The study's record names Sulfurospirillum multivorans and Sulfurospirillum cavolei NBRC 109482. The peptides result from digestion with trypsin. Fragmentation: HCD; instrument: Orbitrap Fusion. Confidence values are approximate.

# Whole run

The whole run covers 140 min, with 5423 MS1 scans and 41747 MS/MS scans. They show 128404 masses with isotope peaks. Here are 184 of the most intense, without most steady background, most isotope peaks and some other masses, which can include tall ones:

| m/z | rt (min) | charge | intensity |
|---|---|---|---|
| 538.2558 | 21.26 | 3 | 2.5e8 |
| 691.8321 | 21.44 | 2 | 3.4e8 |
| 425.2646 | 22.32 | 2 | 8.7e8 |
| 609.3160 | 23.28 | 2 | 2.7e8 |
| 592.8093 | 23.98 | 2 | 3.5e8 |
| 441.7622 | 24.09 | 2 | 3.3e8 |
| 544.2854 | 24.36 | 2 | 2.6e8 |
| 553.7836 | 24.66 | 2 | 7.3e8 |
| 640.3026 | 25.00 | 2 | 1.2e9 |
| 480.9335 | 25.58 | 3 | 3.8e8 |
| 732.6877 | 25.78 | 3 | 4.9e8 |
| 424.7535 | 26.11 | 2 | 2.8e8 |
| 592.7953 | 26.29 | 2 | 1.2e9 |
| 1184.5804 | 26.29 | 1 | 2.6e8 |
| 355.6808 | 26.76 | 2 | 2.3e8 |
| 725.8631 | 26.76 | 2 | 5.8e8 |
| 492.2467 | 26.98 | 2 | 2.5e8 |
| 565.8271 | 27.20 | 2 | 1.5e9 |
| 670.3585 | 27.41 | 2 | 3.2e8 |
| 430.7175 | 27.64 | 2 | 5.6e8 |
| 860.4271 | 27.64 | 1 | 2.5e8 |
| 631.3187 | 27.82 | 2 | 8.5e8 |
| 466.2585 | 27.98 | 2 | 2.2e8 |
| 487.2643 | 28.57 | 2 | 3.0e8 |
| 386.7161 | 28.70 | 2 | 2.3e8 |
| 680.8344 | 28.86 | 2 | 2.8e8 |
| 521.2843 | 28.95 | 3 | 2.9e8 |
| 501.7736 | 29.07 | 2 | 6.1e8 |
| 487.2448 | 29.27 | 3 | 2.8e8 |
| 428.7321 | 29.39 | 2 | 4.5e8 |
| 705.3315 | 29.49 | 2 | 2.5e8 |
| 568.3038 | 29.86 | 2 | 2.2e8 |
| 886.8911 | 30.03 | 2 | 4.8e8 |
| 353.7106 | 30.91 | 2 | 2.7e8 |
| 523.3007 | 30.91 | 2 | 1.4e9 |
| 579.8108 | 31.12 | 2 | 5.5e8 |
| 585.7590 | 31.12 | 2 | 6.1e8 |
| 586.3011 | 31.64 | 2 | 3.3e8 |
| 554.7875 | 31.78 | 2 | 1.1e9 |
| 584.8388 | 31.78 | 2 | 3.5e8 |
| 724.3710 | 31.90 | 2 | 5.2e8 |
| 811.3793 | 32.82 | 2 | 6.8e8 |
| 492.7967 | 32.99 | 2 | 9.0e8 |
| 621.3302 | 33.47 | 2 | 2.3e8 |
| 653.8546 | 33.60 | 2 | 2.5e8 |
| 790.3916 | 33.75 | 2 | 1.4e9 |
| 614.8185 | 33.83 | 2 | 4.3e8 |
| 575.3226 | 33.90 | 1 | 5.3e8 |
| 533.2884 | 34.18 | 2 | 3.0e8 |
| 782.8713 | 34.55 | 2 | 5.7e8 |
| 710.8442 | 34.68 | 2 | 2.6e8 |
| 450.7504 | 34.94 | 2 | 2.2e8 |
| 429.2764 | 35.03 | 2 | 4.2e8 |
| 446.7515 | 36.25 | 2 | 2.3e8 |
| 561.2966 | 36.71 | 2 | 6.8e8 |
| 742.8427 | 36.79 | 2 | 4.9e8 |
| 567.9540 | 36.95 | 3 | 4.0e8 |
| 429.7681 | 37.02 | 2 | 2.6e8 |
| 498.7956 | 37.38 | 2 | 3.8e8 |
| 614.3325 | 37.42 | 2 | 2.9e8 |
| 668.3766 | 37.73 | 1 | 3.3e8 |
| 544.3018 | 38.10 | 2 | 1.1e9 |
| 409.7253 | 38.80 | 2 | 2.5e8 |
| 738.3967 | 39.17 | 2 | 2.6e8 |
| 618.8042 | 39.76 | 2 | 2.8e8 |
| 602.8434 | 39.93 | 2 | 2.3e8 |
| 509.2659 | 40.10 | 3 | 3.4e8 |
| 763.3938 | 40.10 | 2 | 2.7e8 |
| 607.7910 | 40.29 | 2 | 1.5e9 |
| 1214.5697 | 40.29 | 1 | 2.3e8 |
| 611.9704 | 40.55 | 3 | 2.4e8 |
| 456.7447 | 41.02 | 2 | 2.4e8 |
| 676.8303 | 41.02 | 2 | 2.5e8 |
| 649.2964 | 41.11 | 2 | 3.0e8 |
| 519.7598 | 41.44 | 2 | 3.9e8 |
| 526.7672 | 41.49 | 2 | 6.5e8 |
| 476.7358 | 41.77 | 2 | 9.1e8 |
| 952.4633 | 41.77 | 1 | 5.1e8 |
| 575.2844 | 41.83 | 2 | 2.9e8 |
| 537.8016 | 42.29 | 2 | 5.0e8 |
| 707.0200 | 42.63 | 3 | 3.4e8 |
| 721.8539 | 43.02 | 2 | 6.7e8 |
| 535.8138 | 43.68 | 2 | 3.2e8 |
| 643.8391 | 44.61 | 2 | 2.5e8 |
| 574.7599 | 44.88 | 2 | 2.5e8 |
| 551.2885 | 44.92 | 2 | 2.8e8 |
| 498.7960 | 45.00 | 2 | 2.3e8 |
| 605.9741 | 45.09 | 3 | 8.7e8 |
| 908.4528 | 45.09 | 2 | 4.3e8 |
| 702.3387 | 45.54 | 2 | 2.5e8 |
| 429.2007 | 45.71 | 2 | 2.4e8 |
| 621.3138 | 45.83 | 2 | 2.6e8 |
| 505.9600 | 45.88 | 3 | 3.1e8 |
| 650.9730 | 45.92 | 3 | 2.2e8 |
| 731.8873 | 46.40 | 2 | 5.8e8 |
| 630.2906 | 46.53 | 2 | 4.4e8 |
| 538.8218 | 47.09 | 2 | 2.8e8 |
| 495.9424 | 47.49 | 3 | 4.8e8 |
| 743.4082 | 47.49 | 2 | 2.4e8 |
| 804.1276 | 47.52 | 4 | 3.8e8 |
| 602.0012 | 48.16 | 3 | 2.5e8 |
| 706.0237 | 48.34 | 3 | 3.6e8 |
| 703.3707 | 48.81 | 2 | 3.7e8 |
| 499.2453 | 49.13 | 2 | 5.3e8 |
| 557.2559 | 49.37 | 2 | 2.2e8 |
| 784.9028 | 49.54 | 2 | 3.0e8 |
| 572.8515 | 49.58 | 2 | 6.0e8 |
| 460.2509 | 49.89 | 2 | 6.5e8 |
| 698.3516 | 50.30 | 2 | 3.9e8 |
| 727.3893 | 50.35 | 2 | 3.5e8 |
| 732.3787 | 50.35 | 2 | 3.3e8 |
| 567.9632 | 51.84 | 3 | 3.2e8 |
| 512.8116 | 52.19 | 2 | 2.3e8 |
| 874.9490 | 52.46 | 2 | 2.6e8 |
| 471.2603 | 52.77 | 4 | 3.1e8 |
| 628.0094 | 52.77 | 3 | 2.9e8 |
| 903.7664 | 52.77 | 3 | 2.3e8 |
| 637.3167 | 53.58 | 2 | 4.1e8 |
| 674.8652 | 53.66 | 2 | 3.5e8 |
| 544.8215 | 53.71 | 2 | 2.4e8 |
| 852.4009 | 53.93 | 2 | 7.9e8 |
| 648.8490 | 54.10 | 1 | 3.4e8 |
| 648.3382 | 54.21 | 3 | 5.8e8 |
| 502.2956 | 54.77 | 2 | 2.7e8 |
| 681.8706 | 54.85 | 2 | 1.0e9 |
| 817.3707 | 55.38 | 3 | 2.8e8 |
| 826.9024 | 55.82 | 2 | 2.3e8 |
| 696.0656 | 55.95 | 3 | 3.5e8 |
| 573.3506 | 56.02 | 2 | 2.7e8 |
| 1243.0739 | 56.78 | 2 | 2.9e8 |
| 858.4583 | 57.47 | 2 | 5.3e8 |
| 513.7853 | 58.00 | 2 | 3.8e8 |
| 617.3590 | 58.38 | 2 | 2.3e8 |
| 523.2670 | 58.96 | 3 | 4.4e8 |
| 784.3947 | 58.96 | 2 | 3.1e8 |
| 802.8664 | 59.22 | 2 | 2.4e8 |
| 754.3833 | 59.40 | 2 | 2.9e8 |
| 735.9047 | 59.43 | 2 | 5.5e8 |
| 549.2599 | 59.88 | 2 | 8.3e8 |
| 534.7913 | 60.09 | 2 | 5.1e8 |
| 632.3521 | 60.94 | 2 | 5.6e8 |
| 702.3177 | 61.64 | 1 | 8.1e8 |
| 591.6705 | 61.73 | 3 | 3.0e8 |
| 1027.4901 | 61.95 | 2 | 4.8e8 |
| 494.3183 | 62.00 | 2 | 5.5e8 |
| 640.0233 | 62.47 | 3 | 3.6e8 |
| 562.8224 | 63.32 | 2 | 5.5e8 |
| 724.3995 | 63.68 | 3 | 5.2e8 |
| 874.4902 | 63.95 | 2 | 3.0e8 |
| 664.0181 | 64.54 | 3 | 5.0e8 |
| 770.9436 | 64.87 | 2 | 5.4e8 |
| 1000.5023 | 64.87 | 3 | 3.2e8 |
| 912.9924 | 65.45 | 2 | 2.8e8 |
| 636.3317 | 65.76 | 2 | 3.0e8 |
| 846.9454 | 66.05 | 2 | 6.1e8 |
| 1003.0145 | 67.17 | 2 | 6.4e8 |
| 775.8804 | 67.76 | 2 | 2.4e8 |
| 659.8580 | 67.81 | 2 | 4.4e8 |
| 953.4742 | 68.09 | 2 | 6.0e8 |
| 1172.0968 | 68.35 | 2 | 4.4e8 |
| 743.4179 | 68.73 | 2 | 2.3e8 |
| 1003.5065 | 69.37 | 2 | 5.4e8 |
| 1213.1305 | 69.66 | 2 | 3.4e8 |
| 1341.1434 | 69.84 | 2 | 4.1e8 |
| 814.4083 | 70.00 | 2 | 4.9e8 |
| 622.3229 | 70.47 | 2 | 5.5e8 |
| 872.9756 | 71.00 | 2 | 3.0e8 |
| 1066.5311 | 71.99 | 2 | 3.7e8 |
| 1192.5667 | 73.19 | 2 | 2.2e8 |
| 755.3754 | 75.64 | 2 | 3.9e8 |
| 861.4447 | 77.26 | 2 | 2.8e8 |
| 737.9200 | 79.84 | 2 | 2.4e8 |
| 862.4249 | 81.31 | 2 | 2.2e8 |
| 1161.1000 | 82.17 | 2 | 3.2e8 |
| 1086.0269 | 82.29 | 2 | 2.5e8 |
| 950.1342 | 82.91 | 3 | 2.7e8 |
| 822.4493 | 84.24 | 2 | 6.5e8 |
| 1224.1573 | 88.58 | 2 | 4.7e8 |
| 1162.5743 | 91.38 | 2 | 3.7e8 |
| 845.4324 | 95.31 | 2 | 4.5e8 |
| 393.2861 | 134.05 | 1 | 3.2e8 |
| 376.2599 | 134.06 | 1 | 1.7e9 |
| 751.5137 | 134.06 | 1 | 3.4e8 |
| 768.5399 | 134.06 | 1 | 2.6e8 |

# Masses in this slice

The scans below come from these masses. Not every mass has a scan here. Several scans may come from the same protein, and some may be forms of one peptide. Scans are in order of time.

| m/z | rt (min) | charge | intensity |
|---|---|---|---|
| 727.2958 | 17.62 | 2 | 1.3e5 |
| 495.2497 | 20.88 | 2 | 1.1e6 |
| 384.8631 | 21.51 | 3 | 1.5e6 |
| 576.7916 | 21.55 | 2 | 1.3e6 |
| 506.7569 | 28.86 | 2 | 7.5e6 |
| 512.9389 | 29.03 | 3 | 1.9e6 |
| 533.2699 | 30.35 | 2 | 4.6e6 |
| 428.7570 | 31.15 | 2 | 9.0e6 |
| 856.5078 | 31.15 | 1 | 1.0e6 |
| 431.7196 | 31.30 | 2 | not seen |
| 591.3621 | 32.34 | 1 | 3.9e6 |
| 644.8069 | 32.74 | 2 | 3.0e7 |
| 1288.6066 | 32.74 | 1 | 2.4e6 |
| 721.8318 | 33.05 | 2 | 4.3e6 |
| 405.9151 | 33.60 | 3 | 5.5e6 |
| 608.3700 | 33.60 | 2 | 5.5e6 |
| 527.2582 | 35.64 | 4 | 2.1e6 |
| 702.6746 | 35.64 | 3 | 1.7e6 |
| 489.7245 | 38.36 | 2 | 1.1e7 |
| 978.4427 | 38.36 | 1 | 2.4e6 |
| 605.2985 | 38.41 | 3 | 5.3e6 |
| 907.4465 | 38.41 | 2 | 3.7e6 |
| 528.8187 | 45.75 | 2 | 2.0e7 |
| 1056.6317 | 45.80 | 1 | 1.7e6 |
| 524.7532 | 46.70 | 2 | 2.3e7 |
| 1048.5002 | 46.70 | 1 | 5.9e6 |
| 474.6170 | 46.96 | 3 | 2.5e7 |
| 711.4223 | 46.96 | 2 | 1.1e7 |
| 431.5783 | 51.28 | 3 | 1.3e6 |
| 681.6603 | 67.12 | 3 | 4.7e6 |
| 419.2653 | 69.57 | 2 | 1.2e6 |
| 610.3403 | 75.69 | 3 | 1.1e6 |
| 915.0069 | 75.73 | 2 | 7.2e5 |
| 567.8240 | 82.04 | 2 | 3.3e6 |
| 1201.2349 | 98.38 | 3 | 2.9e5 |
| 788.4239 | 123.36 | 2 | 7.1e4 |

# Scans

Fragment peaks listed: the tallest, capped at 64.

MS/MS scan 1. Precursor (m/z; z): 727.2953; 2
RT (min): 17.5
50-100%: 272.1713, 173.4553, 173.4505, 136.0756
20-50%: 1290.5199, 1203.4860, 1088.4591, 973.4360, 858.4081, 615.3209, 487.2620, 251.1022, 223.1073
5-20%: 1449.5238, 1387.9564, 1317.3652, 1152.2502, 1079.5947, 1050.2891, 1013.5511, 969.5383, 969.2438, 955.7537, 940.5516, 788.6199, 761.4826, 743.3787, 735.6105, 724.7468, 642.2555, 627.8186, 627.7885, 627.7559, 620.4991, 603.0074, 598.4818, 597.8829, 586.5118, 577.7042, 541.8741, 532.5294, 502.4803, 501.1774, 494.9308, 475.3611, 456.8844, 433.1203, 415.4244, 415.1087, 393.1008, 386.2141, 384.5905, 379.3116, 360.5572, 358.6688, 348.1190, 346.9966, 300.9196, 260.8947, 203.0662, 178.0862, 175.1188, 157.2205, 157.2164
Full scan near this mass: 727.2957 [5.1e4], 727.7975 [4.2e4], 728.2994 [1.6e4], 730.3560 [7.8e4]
Annotation: none made
Sequences that fit: no peptide assigned

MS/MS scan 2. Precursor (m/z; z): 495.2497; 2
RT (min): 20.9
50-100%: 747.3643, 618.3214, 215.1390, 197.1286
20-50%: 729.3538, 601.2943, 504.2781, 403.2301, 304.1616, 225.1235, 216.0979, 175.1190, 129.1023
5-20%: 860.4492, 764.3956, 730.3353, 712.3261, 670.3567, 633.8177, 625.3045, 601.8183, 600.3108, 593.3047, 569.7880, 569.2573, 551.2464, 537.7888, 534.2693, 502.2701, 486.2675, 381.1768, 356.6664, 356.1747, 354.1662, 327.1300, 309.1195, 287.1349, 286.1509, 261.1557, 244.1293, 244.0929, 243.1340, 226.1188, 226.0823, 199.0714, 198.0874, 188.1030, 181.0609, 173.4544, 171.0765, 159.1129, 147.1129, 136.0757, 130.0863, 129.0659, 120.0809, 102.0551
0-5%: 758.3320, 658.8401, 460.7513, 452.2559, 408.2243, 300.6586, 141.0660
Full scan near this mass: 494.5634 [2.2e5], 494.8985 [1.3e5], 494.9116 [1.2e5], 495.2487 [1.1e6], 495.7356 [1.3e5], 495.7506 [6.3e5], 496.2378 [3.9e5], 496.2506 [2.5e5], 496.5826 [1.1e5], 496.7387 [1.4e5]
Annotation:
ion	m/z
y1	175.1190
y2	304.1616
y3	403.2301
y4	504.2781
y5	618.3214
y6	747.3643
y7	860.4492
b2	243.1340
y2-H2O	286.1509
y2-NH3	287.1349
y4-H2O	486.2675
y4-NH3++	244.1293
y5-H2O	600.3108
y5-NH3	601.2943
y5-H2O++	300.6586
y6-H2O	729.3538
y6-NH3	730.3353
b2-H2O	225.1235
b3-H2O	354.1662
b5-H2O	569.2573
a1	102.0551
a2	215.1390
NT-CO internal	188.1030
NT-H2O internal	198.0874
NT internal	216.0979
EN-H2O internal	226.0823
EN internal	244.0929
Sequences that fit:
1) ELENTVER - almost certain

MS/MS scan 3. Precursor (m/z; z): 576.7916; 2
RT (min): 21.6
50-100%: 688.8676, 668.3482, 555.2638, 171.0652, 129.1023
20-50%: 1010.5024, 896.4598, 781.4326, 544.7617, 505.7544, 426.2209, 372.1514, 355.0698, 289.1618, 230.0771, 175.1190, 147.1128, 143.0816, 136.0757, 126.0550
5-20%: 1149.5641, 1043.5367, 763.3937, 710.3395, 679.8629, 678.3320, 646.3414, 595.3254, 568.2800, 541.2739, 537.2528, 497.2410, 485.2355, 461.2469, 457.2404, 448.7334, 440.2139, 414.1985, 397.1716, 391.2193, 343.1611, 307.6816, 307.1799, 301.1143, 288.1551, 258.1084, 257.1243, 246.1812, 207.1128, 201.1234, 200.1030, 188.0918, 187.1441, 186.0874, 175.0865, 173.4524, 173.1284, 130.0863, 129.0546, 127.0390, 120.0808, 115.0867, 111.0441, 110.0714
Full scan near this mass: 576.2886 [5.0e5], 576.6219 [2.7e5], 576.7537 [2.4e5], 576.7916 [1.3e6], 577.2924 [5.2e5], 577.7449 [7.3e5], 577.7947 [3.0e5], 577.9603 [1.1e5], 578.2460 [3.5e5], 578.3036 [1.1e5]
Annotation:
ion	m/z
y1	175.1190
y2	289.1618
y3	426.2209
y4	555.2638
y5	668.3482
y6	781.4326
y6++	391.2193
y7	896.4598
y7++	448.7334
y8	1010.5024
y8++	505.7544
y9++	541.2739
b2	143.0816
b3	257.1243
b4	372.1514
b5	485.2355
y4-H2O	537.2528
y8-NH3++	497.2410
b7-NH3	710.3395
a2	115.0867
a5	457.2404
p-NH3++	568.2800
AN internal	186.0874
ND internal	230.0771
AND internal	301.1143
NDL internal	343.1611
ANDL internal	414.1985
imm. H	110.0714
Sequences that fit:
1) AANDLIEHNR - almost certain

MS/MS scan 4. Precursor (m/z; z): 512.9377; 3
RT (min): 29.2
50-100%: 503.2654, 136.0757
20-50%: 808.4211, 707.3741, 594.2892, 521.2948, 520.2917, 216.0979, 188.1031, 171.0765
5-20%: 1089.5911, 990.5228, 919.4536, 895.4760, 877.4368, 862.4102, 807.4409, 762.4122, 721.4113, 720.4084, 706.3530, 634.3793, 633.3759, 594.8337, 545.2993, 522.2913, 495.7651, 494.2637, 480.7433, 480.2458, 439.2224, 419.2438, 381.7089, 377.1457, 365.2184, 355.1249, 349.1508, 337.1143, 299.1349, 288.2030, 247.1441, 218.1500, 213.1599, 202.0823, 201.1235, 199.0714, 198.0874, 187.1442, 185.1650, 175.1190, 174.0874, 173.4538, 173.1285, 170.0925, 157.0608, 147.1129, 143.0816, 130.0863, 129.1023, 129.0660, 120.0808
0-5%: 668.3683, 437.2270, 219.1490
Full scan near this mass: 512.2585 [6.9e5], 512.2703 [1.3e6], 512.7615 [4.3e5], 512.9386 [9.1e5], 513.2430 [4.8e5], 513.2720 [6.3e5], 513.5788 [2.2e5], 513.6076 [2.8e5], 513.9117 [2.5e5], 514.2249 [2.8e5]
Annotation:
ion	m/z
y1	175.1190
y6	762.4122
y6++	381.7089
y7	877.4368
y7++	439.2224
y8	990.5228
y8++	495.7651
y9	1089.5911
y9++	545.2993
y10++	594.8337
y11++	668.3683
b2	202.0823
b3	349.1508
a2	174.0874
imm. F	120.0808
Sequences that fit:
1) NSFVVIDTDDKKR - almost certain
Probable second peptide in the scan: NTTINDFAK/2 at m/z 512.26, with y1 147.1129, b2 216.0979, y2 218.1500, y3 365.2184, y4 480.2458, y5 594.2892, y6 707.3741, y7 808.4211

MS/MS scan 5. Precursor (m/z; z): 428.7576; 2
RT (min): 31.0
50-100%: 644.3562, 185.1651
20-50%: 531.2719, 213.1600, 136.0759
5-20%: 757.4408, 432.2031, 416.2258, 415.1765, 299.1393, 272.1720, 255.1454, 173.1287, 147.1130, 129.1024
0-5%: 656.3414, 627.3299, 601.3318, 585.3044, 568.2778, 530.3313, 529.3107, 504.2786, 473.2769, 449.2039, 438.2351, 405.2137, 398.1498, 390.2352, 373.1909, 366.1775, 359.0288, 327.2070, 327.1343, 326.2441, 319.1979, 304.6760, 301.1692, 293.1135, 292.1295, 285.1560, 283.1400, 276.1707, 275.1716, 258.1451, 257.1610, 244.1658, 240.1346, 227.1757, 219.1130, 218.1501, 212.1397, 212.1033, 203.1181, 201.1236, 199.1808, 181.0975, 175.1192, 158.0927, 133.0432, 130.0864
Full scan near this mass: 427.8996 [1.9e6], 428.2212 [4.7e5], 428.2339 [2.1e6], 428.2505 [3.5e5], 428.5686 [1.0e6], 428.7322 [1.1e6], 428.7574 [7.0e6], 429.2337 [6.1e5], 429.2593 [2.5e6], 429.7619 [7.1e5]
Annotation:
ion	m/z
y1	175.1192
y2	272.1720
y3	432.2031
y4	531.2719
y5	644.3562
y6	757.4408
b2	213.1600
b3	326.2441
y1-NH3	158.0927
y2-NH3	255.1454
y3-NH3	415.1765
y5-NH3	627.3299
a2	185.1651
II-CO internal	199.1808
II internal	227.1757
IVC(+57.02) internal	373.1909
imm. C(cam)	133.0432
Sequences that fit:
1) VIIVC(+57.02)PR - almost certain

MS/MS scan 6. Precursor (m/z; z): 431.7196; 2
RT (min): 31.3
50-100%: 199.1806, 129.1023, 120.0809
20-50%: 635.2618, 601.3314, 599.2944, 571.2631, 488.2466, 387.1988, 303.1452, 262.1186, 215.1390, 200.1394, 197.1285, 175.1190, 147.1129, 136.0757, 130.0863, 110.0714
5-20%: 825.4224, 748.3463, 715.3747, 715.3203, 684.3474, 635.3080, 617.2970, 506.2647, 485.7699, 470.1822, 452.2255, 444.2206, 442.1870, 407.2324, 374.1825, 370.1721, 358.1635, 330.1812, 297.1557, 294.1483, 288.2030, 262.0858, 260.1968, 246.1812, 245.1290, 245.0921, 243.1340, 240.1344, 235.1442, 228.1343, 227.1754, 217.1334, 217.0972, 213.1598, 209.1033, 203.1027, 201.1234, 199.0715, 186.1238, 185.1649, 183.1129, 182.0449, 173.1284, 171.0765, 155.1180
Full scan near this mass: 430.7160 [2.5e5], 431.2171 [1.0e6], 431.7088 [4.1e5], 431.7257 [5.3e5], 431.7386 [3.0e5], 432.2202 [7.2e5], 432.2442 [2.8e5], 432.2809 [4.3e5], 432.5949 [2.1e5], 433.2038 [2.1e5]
Annotation:
ion	m/z
y1	147.1129
y2	246.1812
y4	506.2647
y5	635.3080
b2	228.1343
y1-H2O	129.1023
y1-NH3	130.0863
y5-H2O	617.2970
a2	200.1394
Sequences that fit:
1) NLEEMVK - highly likely
Probable second peptide in the scan: FNITPDR/2 at m/z 431.73, with y1 175.1190, b2 262.1186, y3 387.1988, y4 488.2466, y5 601.3314, y6 715.3747

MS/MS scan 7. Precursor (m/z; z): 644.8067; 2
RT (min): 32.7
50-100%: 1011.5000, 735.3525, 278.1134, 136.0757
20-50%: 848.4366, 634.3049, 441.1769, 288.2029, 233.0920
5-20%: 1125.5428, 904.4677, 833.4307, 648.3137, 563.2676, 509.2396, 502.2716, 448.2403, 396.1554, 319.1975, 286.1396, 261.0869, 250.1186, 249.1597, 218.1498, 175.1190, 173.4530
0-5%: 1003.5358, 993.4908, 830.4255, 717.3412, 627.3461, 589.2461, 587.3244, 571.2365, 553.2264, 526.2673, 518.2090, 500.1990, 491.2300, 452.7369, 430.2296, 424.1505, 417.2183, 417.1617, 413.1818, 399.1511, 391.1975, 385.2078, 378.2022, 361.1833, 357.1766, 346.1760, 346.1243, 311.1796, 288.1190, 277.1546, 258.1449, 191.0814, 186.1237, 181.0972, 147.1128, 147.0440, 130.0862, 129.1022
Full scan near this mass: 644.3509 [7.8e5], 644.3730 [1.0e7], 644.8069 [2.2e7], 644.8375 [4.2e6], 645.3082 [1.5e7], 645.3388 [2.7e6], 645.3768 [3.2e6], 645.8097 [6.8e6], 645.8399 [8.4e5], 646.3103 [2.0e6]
Annotation:
ion	m/z
y1	147.1128
y2	218.1498
y3	319.1975
y4	448.2403
y5	563.2676
y6	634.3049
y7	735.3525
y8	848.4366
y9	1011.5000
y10	1125.5428
b2	278.1134
b3	441.1769
y1-H2O	129.1022
y1-NH3	130.0862
y4-H2O	430.2296
y7-H2O	717.3412
y8-H2O	830.4255
y9-H2O	993.4908
b2-NH3	261.0869
b3-NH3	424.1505
a2	250.1186
a3	413.1818
YI-CO internal	249.1597
YI internal	277.1546
TAD internal	288.1190
DET internal	346.1243
YIT internal	378.2022
NYI internal	391.1975
TADE internal	417.1617
imm. Y	136.0757
Sequences that fit:
1) YNYITADETAK - almost certain

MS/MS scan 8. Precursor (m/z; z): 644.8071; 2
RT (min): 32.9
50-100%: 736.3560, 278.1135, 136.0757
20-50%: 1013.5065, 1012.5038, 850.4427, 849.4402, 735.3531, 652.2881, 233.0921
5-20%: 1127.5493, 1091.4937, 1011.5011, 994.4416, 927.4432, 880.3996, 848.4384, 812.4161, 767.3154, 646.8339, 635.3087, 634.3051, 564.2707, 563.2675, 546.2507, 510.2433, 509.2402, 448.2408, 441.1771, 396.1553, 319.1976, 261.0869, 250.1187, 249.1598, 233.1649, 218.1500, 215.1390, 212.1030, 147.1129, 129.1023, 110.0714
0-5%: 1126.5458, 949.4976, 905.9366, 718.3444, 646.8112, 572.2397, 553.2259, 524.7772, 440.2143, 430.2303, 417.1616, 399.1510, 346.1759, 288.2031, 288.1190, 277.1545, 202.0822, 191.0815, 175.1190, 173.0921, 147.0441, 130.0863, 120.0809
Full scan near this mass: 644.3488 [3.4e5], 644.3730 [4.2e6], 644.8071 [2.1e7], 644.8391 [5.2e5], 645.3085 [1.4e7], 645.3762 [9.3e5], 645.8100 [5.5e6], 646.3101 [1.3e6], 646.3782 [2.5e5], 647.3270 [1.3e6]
Same precursor as scan 7 and at about the same time. Shared peaks include scan 7's y2, y3, y4, y5, y6, y7, y8 and y9.
Annotation:
ion	m/z
y1	147.1129
y2	218.1500
y3	319.1976
y4	448.2408
y5	563.2675
y6	634.3051
y7	735.3531
y8	848.4384
y9	1011.5011
b2	278.1135
b3	441.1771
y1-H2O	129.1023
y1-NH3	130.0863
y4-H2O	430.2303
b2-NH3	261.0869
a2	250.1187
TA internal	173.0921
IT internal	215.1390
YI-CO internal	249.1598
YI internal	277.1545
TAD internal	288.1190
TADE internal	417.1616
imm. Y	136.0757
Sequences that fit:
1) YNYITADETAK - almost certain

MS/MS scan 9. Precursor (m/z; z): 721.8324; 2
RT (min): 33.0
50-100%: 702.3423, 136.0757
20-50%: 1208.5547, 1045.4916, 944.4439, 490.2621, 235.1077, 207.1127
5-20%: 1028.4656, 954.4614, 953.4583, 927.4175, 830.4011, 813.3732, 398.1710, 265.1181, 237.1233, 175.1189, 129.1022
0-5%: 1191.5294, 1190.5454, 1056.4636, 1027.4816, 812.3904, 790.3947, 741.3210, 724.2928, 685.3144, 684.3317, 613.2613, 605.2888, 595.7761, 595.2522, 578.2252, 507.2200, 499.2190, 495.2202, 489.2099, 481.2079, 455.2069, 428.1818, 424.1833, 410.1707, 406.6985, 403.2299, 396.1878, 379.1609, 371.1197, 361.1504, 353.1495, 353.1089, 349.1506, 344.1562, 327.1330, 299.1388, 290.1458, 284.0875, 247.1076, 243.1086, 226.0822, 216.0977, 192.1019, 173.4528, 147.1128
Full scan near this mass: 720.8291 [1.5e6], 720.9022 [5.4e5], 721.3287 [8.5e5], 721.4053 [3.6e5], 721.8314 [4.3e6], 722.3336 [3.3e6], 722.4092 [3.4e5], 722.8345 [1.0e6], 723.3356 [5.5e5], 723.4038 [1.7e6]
Annotation:
ion	m/z
y1	175.1189
y2	290.1458
y3	403.2299
y4	490.2621
y5	605.2888
y6	702.3423
y7	830.4011
y8	944.4439
y9	1045.4916
y10	1208.5547
b2	235.1077
b3	398.1710
b4	499.2190
b5	613.2613
b6	741.3210
y6-H2O	684.3317
y6-NH3	685.3144
y7-H2O	812.3904
y7-NH3	813.3732
y7-H2O++	406.6985
y8-NH3	927.4175
y9-H2O	1027.4816
y9-NH3	1028.4656
y10-H2O	1190.5454
y10-NH3	1191.5294
y10-H2O++	595.7761
b4-H2O	481.2079
b5-H2O	595.2522
b6-NH3	724.2928
a2	207.1127
TN internal	216.0977
YT-CO internal	237.1233
NQ internal	243.1086
YT-H2O internal	247.1076
YT internal	265.1181
YY-CO internal	299.1388
YY internal	327.1330
TNQ internal	344.1562
YTN-H2O internal	361.1504
YTN internal	379.1609
YYT-H2O internal	410.1707
YYT internal	428.1818
YTNQ internal	507.2200
imm. Y	136.0757
Sequences that fit:
1) AYYTNQPDSLDR - almost certain

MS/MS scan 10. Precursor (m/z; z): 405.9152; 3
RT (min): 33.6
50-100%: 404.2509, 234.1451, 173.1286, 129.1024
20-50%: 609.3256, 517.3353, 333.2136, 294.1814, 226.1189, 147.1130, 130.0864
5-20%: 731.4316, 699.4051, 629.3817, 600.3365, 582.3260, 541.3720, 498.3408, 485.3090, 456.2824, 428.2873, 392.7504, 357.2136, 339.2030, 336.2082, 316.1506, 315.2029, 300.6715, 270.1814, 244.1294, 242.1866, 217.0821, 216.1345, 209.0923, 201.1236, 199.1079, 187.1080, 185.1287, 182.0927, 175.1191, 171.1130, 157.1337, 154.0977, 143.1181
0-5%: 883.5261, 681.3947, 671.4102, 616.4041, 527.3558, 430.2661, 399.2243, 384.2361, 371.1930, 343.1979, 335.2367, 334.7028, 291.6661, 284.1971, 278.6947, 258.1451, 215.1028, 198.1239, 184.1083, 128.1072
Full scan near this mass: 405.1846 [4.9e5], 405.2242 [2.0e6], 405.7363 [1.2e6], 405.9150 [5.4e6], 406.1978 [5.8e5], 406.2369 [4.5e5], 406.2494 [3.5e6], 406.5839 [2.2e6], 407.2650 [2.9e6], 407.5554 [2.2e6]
Annotation:
ion	m/z
y1	147.1130
y2	234.1451
y3	333.2136
y4	404.2509
y5	517.3353
y6	616.4041
y7	731.4316
y8++	430.2661
b2	244.1294
b3	357.2136
b4	485.3090
b5	600.3365
b5++	300.6715
b6	699.4051
b8	883.5261
y1-H2O	129.1024
y1-NH3	130.0864
y3-H2O	315.2029
b2-H2O	226.1189
b3-H2O	339.2030
b5-H2O	582.3260
b5-H2O++	291.6661
b6-H2O	681.3947
a2	216.1345
a6	671.4102
AV-CO internal	143.1181
LA-CO internal	157.1337
AV internal	171.1130
LA internal	185.1287
VS internal	187.1080
DV internal	215.1028
KI internal	242.1866
AVS internal	258.1451
VLA internal	284.1971
KDV internal	343.1979
DVLA internal	399.2243
IKDV internal	456.2824
Sequences that fit:
1) DKIKDVLAVSK - almost certain

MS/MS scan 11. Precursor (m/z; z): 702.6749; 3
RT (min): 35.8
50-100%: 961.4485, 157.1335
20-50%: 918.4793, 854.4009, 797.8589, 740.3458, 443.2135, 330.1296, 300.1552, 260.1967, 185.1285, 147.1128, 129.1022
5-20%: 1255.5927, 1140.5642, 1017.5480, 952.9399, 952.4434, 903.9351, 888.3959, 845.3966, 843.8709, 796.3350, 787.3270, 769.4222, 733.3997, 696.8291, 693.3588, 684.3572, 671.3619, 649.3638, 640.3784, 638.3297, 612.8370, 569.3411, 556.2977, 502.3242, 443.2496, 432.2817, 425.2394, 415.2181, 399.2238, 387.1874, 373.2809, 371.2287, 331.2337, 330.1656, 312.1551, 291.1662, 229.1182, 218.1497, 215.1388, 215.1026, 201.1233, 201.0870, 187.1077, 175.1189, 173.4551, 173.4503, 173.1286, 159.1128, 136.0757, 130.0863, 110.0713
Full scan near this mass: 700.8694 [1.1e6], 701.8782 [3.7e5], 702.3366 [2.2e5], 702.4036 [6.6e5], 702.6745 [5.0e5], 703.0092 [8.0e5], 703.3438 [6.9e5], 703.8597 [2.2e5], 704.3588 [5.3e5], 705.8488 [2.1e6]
Annotation:
ion	m/z
y1	147.1128
y2	218.1497
y3	331.2337
y4	432.2817
y5	569.3411
y6	640.3784
y7	769.4222
y10	1140.5642
y11	1255.5927
y12++	696.8291
y13++	740.3458
y14++	797.8589
y15++	854.4009
y16++	903.9351
y17++	961.4485
b2	185.1285
b3	300.1552
b4	399.2238
b16++	888.3959
y1-H2O	129.1022
y1-NH3	130.0863
y2-NH3	201.1233
y15-H2O++	845.3966
y17-H2O++	952.4434
y17-NH3++	952.9399
a2	157.1335
a4	371.2287
DV-CO internal	187.1077
EA internal	201.0870
DV internal	215.1026
TI internal	215.1388
ID internal	229.1182
VLDS internal	415.2181
DVLD internal	443.2135
imm. H	110.0713
Sequences that fit:
1) AIDVLDSHDENQEAHTIAK - almost certain

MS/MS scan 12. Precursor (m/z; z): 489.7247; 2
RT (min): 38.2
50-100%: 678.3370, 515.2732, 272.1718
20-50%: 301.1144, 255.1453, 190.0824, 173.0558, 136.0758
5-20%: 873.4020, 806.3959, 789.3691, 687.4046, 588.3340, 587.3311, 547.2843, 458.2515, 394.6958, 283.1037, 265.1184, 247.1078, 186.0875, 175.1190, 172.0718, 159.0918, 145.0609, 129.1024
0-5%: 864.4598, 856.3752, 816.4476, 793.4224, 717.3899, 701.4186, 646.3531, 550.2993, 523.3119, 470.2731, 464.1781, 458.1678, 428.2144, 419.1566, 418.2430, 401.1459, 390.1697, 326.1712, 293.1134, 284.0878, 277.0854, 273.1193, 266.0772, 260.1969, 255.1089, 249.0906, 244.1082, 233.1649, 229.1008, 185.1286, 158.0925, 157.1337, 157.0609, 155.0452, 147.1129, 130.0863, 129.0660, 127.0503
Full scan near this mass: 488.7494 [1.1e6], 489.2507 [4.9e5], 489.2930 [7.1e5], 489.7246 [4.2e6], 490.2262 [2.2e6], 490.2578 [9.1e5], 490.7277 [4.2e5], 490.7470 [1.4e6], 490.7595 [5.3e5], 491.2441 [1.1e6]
Annotation:
ion	m/z
y1	175.1190
y2	272.1718
y3	458.2515
y4	515.2732
y5	678.3370
y6	806.3959
b2	173.0558
b3	301.1144
b4	464.1781
y1-NH3	158.0925
y2-NH3	255.1453
y6-NH3	789.3691
b2-H2O	155.0452
b3-H2O	283.1037
b3-NH3	284.0878
a2	145.0609
a3	273.1193
GQ internal	186.0875
GW internal	244.1082
imm. Y	136.0758
imm. W	159.0918
Sequences that fit:
1) DGQYGWPR - almost certain

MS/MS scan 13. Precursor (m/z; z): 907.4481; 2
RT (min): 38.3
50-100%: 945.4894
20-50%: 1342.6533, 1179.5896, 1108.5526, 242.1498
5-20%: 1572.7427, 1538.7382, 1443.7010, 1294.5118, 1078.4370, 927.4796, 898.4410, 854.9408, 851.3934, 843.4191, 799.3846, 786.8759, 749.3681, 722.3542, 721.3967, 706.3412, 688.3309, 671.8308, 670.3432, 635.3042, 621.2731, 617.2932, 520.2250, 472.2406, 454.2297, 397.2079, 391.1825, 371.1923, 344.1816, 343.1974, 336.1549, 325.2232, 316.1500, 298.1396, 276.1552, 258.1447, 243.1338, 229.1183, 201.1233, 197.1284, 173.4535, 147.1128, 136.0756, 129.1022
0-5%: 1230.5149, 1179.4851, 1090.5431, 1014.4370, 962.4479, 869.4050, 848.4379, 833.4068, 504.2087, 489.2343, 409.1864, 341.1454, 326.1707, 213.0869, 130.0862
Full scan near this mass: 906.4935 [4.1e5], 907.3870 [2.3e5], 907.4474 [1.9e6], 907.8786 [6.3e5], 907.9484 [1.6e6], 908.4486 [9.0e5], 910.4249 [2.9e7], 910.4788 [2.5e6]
Annotation:
ion	m/z
y1	147.1128
y2	276.1552
y3	391.1825
y4	520.2250
y5	621.2731
y6	749.3681
y7	848.4379
y8	945.4894
y9	1108.5526
y10	1179.5896
y11	1342.6533
y11++	671.8308
y12	1443.7010
y12++	722.3542
y13	1572.7427
y13++	786.8759
y14++	843.4191
b3	242.1498
b4	371.1923
b5	472.2406
b6	635.3042
b7	706.3412
b8	869.4050
b14	1538.7382
y1-H2O	129.1022
y1-NH3	130.0862
y2-H2O	258.1447
y8-H2O	927.4796
y9-H2O	1090.5431
b5-H2O	454.2297
b6-H2O	617.2932
b7-H2O	688.3309
b8-H2O	851.3934
a4	343.1974
p-H2O++	898.4410
PV internal	197.1284
LE internal	243.1338
PVK internal	325.2232
LET-H2O internal	326.1707
TYA internal	336.1549
LET internal	344.1816
PVKTED internal	670.3432
imm. Y	136.0756
Sequences that fit:
1) GALETYAYPVKTEDEK - almost certain

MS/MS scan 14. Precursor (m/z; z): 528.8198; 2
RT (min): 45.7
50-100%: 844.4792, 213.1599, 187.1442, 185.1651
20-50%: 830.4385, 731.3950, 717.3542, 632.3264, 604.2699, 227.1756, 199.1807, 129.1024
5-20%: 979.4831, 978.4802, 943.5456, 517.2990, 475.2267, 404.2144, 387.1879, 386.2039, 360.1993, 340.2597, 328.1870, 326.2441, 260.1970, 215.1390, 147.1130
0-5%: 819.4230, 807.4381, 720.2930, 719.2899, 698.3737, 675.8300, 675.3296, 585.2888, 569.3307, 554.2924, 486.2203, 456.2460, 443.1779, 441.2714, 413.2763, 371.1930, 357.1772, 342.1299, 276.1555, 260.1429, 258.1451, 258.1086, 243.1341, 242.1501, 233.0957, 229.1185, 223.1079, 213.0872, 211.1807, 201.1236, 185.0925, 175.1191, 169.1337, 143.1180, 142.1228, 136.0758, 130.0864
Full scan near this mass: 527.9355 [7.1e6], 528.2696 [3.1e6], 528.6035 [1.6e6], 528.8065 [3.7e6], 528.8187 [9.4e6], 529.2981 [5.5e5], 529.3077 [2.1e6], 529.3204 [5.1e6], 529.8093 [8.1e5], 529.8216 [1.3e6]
Annotation:
ion	m/z
y1	147.1130
y2	276.1555
y3	404.2144
y4	517.2990
y5	632.3264
y6	731.3950
y7	844.4792
y8	943.5456
b2	213.1599
b3	326.2441
y1-H2O	129.1024
y1-NH3	130.0864
y2-H2O	258.1451
y3-H2O	386.2039
y3-NH3	387.1879
a2	185.1651
DI-CO internal	201.1236
DI internal	229.1185
IQ internal	242.1501
QE internal	258.1086
LVD internal	328.1870
DIQ internal	357.1772
IQE internal	371.1930
LVDI internal	441.2714
VDIQ internal	456.2460
DIQE internal	486.2203
Sequences that fit:
1) IVLVDIQEK - almost certain

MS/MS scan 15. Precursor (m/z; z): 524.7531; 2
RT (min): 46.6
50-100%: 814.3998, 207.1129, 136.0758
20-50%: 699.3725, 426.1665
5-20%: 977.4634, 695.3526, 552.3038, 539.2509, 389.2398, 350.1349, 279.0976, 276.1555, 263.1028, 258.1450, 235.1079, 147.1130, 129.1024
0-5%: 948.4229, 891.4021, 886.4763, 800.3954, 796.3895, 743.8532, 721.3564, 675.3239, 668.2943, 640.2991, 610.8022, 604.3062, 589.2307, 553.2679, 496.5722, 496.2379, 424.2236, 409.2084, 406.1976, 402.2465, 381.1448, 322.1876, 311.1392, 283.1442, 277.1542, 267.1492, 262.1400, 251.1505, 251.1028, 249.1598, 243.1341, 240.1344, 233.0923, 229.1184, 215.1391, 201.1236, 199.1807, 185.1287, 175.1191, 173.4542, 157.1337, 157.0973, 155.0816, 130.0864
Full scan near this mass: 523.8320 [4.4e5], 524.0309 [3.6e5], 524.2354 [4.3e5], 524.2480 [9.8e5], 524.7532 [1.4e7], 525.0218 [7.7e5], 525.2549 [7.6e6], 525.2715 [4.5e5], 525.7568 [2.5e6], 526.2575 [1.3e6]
Annotation:
ion	m/z
y1	147.1130
y2	276.1555
y3	389.2398
y4	552.3038
y5	699.3725
y6	814.3998
y7	977.4634
b2	235.1079
b3	350.1349
y1-H2O	129.1024
y1-NH3	130.0864
y2-H2O	258.1450
y6-H2O	796.3895
a2	207.1129
LE-CO internal	215.1391
LE internal	243.1341
YL-CO internal	249.1598
YD-CO internal	251.1028
DF internal	263.1028
YL internal	277.1542
YD internal	279.0976
FY-CO internal	283.1442
FY internal	311.1392
YLE internal	406.1976
FYL internal	424.2236
YDF internal	426.1665
DFYL internal	539.2509
FYLE internal	553.2679
YDFY internal	589.2307
imm. Y	136.0758
Sequences that fit:
1) AYDFYLEK - almost certain

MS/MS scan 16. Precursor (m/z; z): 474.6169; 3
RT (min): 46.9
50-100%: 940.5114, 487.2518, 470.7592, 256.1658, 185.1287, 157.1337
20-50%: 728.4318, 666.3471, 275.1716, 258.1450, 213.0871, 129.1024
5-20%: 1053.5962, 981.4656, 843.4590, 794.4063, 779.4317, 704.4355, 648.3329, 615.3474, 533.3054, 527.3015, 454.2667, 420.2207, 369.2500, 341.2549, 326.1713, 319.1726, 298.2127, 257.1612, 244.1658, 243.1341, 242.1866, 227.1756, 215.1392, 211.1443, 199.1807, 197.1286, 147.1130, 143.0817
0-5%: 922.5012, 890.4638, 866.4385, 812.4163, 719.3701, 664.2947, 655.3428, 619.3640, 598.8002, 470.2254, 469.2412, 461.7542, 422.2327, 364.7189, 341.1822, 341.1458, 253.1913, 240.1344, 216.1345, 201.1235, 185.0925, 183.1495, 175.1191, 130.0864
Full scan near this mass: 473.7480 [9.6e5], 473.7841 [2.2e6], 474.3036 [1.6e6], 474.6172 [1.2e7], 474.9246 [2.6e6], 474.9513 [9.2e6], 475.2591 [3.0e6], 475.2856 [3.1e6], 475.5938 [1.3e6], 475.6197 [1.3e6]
Annotation:
ion	m/z
y1	147.1130
y2	275.1716
y4	487.2518
y5	615.3474
y6	728.4318
y6++	364.7189
y7	843.4590
y7++	422.2327
y8	940.5114
y8++	470.7592
y9	1053.5962
y9++	527.3015
y11++	619.3640
b2	185.1287
b3	256.1658
b4	369.2500
y1-H2O	129.1024
y1-NH3	130.0864
y2-H2O	257.1612
y2-NH3	258.1450
y4-H2O	469.2412
y4-NH3	470.2254
y8-H2O	922.5012
y8-H2O++	461.7542
a2	157.1337
a4	341.2549
AA internal	143.0817
LP-CO internal	183.1495
PD-CO internal	185.0925
LL-CO internal	199.1807
LP internal	211.1443
PD internal	213.0871
LL internal	227.1756
IK internal	242.1866
ALL internal	298.2127
LPD internal	326.1713
PDQ internal	341.1458
KPD internal	341.1822
PDIK internal	454.2667
PDIKPD internal	666.3471
Sequences that fit:
1) LAALLPDIKPDQK - almost certain

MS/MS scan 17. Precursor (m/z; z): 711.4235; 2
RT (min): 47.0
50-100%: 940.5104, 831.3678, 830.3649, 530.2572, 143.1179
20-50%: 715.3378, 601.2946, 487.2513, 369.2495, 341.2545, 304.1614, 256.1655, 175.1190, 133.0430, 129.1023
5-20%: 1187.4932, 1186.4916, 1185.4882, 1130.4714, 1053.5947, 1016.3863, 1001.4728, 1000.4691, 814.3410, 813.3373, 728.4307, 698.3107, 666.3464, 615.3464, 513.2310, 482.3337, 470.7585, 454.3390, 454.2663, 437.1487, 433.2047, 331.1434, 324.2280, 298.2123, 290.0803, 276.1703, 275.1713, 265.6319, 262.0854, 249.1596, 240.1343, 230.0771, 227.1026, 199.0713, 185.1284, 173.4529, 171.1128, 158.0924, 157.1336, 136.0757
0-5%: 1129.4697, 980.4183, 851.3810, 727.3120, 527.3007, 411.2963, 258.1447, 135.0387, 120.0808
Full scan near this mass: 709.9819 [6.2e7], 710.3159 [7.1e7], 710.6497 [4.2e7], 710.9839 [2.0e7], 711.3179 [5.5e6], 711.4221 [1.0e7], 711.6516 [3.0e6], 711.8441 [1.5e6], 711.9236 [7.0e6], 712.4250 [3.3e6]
Same neutral mass as scan 16, at another charge and at about the same time. The peaks in common include that scan's y2, y4, y5, y6, y8, y8++, y9 and y9++.
Annotation:
ion	m/z
y2	275.1713
y4	487.2513
y5	615.3464
y6	728.4307
y8	940.5104
y8++	470.7585
y9	1053.5947
y9++	527.3007
b2	185.1284
b3	256.1655
b4	369.2495
b5	482.3337
y1-H2O	129.1023
y2-NH3	258.1447
a2	157.1336
a4	341.2545
a5	454.3390
ALL internal	298.2123
LLP internal	324.2280
PDIK internal	454.2663
PDIKPD internal	666.3464
Sequences that fit:
1) LAALLPDIKPDQK - almost certain
Probable second peptide in the scan: GLC(+57.02)EFKDYDGIDNAPEER/3 at m/z 709.98, with b2 171.1128, y1 175.1190, y2 304.1614, b3 331.1434, y3 433.2047, y4 530.2572, y5 601.2946, y6 715.3378, y7 830.3649, y9 1000.4691, b10 1185.4882

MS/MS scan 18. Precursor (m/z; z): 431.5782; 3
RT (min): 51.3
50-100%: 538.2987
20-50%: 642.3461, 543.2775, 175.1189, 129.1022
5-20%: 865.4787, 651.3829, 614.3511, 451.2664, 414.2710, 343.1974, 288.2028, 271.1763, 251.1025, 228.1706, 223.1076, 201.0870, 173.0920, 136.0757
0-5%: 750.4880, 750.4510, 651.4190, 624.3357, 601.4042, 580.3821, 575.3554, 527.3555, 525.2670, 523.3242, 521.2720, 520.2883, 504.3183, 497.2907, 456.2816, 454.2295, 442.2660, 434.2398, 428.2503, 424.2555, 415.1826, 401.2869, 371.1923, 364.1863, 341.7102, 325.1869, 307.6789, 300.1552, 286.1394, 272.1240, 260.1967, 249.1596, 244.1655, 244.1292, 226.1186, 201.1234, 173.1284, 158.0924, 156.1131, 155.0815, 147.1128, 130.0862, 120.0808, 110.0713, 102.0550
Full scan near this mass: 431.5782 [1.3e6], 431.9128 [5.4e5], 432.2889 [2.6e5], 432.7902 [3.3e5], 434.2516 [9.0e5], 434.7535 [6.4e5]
Annotation:
ion	m/z
y1	175.1189
y2	288.2028
y3	451.2664
y4	538.2987
y5	651.3829
y6	750.4510
y7	865.4787
y8++	497.2907
b2	201.0870
b3	300.1552
b4	428.2503
b5	543.2775
b6	642.3461
y1-NH3	158.0924
y2-NH3	271.1763
y3-NH3	434.2398
y4-H2O	520.2883
y4-NH3	521.2720
b5-H2O	525.2670
b6-H2O	624.3357
a2	173.0920
a6	614.3511
IS-CO internal	173.1284
IS internal	201.1234
SY-CO internal	223.1076
VK internal	228.1706
KD internal	244.1292
SY internal	251.1025
VKD internal	343.1974
ISY internal	364.1863
VKDV internal	442.2660
KDVI internal	456.2816
imm. E	102.0550
imm. Y	136.0757
Sequences that fit:
1) AEVKDVISYLR - almost certain

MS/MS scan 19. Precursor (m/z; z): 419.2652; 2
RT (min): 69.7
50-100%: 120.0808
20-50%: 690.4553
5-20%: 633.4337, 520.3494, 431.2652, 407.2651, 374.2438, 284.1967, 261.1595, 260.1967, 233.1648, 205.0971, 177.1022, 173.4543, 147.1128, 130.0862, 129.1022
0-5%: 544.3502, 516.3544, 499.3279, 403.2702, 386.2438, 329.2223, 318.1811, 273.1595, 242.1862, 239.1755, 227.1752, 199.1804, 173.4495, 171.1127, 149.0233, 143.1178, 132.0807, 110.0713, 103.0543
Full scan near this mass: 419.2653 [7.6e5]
Annotation:
ion	m/z
y1	147.1128
y2	260.1967
y3	407.2651
y4	520.3494
y5	633.4337
y6	690.4553
b2	205.0971
b3	318.1811
b4	431.2652
y1-H2O	129.1022
y1-NH3	130.0862
y2-H2O	242.1862
a2	177.1022
a4	403.2702
GL-CO internal	143.1178
GL internal	171.1127
LL-CO internal	199.1804
LL internal	227.1752
LF-CO internal	233.1648
LF internal	261.1595
GLL internal	284.1967
LLF internal	374.2438
imm. F	120.0808
Sequences that fit:
1) FGLLFLK - almost certain

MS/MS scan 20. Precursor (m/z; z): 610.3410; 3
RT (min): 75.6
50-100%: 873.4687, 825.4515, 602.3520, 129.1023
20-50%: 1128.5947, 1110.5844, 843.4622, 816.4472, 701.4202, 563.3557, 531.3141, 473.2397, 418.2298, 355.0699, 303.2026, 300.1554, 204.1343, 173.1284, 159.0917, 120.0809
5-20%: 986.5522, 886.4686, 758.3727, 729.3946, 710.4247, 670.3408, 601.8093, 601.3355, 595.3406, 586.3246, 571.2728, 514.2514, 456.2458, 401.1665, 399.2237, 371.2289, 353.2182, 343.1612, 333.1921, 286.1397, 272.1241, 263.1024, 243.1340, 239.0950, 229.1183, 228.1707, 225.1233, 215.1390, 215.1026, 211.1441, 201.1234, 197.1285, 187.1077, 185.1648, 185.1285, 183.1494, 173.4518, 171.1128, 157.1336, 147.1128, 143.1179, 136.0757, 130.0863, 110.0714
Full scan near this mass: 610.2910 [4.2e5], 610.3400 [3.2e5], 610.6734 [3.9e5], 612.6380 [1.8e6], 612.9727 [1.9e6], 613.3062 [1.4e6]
Annotation:
ion	m/z
y2	204.1343
y3	303.2026
y4	418.2298
y5	531.3141
y6	602.3520
y7	701.4202
y8	816.4472
y9	873.4687
y10	986.5522
b2	243.1340
b3	371.2289
b7	843.4622
b10	1128.5947
y2-NH3	187.1077
b2-H2O	225.1233
b3-H2O	353.2182
b5-H2O	563.3557
b6-H2O	710.4247
b7-H2O	825.4515
b10-H2O	1110.5844
a2	215.1390
LG-CO internal	143.1179
AL-CO internal	157.1336
LG internal	171.1128
PL-CO internal	183.1494
AL internal	185.1285
DL-CO internal	201.1234
PL internal	211.1441
DV internal	215.1026
VK internal	228.1707
DL internal	229.1183
FD internal	263.1024
GDV internal	272.1241
DLG internal	286.1397
ALD internal	300.1554
GDVA internal	343.1612
DVAL internal	399.2237
DLGD internal	401.1665
PLFD internal	473.2397
PLFDL internal	586.3246
imm. F	120.0809
Sequences that fit:
1) ELKPLFDLGDVALDVKG - almost certain

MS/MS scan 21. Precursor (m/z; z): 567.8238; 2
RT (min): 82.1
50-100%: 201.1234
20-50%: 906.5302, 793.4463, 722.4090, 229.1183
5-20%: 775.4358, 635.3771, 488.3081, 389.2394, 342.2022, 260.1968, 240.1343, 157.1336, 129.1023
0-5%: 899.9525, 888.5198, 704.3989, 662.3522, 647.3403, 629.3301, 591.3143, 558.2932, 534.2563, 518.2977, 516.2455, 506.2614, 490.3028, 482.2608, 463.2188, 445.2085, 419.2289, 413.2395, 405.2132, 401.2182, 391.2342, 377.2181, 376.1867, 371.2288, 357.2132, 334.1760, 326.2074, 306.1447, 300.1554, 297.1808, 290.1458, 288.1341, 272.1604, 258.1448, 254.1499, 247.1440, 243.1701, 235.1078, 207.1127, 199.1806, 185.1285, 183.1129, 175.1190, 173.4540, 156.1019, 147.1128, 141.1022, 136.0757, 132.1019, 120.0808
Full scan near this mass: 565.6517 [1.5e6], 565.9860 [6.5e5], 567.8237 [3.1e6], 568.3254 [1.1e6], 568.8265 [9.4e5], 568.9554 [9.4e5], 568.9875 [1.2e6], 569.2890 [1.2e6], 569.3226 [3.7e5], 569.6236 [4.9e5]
Annotation:
ion	m/z
y1	132.1019
y2	260.1968
y3	389.2394
y4	488.3081
y5	635.3771
y6	722.4090
y7	793.4463
y8	906.5302
b2	229.1183
b3	342.2022
b4	413.2395
b6	647.3403
y2-NH3	243.1701
y3-H2O	371.2288
y6-H2O	704.3989
y7-H2O	775.4358
y8-H2O	888.5198
b5-H2O	482.2608
b6-H2O	629.3301
a2	201.1234
LA-CO internal	157.1336
LA internal	185.1285
SF-CO internal	207.1127
SF internal	235.1078
EK-H2O internal	240.1343
FV internal	247.1440
LAS-H2O internal	254.1499
EK internal	258.1448
LAS internal	272.1604
ASF-H2O internal	288.1341
ASF internal	306.1447
SFV internal	334.1760
VEK internal	357.2132
FVE internal	376.1867
ASFV internal	405.2132
LASF internal	419.2289
SFVE internal	463.2188
imm. F	120.0808
Sequences that fit:
1) DILASFVEKI - almost certain

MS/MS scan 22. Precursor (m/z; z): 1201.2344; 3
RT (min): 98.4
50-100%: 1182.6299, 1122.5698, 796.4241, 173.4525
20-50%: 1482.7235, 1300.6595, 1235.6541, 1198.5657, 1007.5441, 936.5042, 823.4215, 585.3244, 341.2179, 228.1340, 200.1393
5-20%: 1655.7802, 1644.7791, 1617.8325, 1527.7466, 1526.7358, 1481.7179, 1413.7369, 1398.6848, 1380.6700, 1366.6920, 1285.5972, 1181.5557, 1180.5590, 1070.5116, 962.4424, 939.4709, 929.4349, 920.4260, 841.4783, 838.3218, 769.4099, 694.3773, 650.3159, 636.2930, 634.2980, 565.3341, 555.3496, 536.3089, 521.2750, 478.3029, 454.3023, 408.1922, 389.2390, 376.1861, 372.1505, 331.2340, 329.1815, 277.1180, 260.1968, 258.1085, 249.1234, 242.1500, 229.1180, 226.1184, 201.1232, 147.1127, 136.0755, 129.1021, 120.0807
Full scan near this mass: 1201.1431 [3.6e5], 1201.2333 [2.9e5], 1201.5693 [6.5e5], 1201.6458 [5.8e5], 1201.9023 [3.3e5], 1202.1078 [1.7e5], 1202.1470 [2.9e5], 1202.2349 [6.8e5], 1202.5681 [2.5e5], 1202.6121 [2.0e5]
Annotation:
ion	m/z
y1	147.1127
y2	260.1968
y3	331.2340
y4	478.3029
y5	565.3341
y6	694.3773
y7	823.4215
y8	936.5042
y9	1007.5441
y10	1122.5698
y11	1235.6541
y12	1366.6920
y13	1481.7179
y14	1644.7791
b2	277.1180
b3	376.1861
b8	939.4709
b9	1070.5116
b10	1198.5657
b11	1285.5972
b12	1398.6848
b13	1526.7358
b14	1655.7802
y1-H2O	129.1021
b10-H2O	1180.5590
b11-H2O++	634.2980
b12-H2O	1380.6700
b16-NH3++	920.4260
a2	249.1234
VQ-CO internal	200.1393
SI internal	201.1232
VQ internal	228.1340
ID internal	229.1180
IQ internal	242.1500
QE internal	258.1085
QSI internal	329.1815
QEN internal	372.1505
imm. F	120.0807
imm. Y	136.0755
b10-H2O isotope	1181.5557
y13 isotope	1482.7235
b13 isotope	1527.7466
Sequences that fit:
1) EFVQNIAHMQSIQENSTYDMIDAIEESFAIK - almost certain

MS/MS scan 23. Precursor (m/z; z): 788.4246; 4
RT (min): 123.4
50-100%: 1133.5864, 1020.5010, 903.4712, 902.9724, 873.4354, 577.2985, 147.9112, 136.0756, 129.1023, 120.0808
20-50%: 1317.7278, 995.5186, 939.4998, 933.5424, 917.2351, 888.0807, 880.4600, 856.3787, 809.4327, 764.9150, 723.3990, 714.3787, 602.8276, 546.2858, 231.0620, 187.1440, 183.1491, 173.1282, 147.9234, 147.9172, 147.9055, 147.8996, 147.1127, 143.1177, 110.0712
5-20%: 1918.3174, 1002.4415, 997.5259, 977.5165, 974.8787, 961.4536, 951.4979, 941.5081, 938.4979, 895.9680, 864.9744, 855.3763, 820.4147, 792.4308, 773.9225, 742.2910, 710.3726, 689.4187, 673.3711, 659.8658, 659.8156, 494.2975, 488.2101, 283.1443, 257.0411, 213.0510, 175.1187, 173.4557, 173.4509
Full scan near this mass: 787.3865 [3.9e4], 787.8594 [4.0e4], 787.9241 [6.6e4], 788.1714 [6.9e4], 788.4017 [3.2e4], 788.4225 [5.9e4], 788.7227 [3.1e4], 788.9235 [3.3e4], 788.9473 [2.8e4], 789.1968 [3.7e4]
Annotation: none made
Sequences that fit: unidentified
Several fragments fit a peptide of similar m/z: FHGGDNNLFYSLGFTIPFDAK/3 at m/z 787.38, with y1 147.1127, y5 577.2985, b7 742.2910, b8 855.3763, y8 938.4979, y9 995.5186, b9 1002.4415

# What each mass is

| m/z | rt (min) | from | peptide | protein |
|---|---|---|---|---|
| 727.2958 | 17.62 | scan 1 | no label | - |
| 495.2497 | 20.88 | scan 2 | ELENTVER | Response regulator (A0AA86DXX2) |
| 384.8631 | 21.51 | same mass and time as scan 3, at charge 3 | AANDLIEHNR | DNA 3'-5' helicase (A0AA86E043) |
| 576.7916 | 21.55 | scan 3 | AANDLIEHNR | DNA 3'-5' helicase (A0AA86E043) |
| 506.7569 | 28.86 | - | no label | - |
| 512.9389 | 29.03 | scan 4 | NSFVVIDTDDKKR | DNA 3'-5' helicase (A0AA86E043) |
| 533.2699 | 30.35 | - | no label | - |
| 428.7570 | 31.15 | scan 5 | VIIVC(+57.02)PR | Rhodanese domain-containing protein (A0AA86AL17) |
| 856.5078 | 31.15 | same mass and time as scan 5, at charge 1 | VIIVC(+57.02)PR | Rhodanese domain-containing protein (A0AA86AL17) |
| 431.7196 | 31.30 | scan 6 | NLEEMVK | Response regulator (A0AA86DXX2) |
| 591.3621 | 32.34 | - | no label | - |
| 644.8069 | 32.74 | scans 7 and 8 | YNYITADETAK | Rhodanese domain-containing protein (A0AA86AL17) |
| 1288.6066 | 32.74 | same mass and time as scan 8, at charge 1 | YNYITADETAK | Rhodanese domain-containing protein (A0AA86AL17) |
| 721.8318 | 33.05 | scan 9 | AYYTNQPDSLDR | DNA 3'-5' helicase (A0AA86E043) |
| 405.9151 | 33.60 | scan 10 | DKIKDVLAVSK | Rhodanese domain-containing protein (A0AA86AL17) |
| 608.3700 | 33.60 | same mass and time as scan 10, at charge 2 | DKIKDVLAVSK | Rhodanese domain-containing protein (A0AA86AL17) |
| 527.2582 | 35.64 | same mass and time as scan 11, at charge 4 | AIDVLDSHDENQEAHTIAK | DNA 3'-5' helicase (A0AA86E043) |
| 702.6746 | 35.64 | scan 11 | AIDVLDSHDENQEAHTIAK | DNA 3'-5' helicase (A0AA86E043) |
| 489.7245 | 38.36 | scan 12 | DGQYGWPR | Rhodanese domain-containing protein (A0AA86AL17) |
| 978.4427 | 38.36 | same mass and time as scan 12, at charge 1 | DGQYGWPR | Rhodanese domain-containing protein (A0AA86AL17) |
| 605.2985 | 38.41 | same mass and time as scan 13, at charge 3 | GALETYAYPVKTEDEK | Rhodanese domain-containing protein (A0AA86AL17) |
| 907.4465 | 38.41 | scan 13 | GALETYAYPVKTEDEK | Rhodanese domain-containing protein (A0AA86AL17) |
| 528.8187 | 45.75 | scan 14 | IVLVDIQEK | Rhodanese domain-containing protein (A0AA86AL17) |
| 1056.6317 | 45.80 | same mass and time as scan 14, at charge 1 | IVLVDIQEK | Rhodanese domain-containing protein (A0AA86AL17) |
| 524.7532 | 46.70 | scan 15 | AYDFYLEK | Rhodanese domain-containing protein (A0AA86AL17) |
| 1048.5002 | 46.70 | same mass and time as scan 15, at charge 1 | AYDFYLEK | Rhodanese domain-containing protein (A0AA86AL17) |
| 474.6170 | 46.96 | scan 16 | LAALLPDIKPDQK | Rhodanese domain-containing protein (A0AA86AL17) |
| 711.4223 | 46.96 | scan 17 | LAALLPDIKPDQK | Rhodanese domain-containing protein (A0AA86AL17) |
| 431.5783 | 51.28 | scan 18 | AEVKDVISYLR | DNA 3'-5' helicase (A0AA86E043) |
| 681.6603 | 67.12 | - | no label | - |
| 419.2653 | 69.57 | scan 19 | FGLLFLK | DNA 3'-5' helicase (A0AA86E043) |
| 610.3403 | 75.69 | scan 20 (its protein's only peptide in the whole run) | ELKPLFDLGDVALDVKG | Uncharacterized protein (A0AA86AL23) (rests on one peptide) |
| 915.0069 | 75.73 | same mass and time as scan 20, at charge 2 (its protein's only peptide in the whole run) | ELKPLFDLGDVALDVKG | Uncharacterized protein (A0AA86AL23) (rests on one peptide) |
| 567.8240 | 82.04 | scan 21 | DILASFVEKI | DNA 3'-5' helicase (A0AA86E043) |
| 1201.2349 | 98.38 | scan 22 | EFVQNIAHMQSIQENSTYDMIDAIEESFAIK | DNA 3'-5' helicase (A0AA86E043) |
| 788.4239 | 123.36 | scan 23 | no label | - |

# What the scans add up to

- Scans 2 and 6: 2 peptides of Response regulator (SMUL_1332, A0AA86DXX2). These scans cover residues 346-352 and 421-428 of its 465 residues.
- Scans 3, 4, 9, 11, 18, 19, 21 and 22: 8 peptides of DNA 3'-5' helicase (SMUL_2272, A0AA86E043). These scans cover residues 89-95, 105-117, 284-293, 309-327, 378-388, 454-496 and 672-681 of its 681 residues.
- Scans 5, 7, 8, 10, 12, 13, 14, 15, 16 and 17: 8 peptides of Rhodanese domain-containing protein (SMUL_0902, A0AA86AL17). These scans cover residues 29-39, 48-56, 66-81, 84-103, 111-118 and 130-148 of its 148 residues.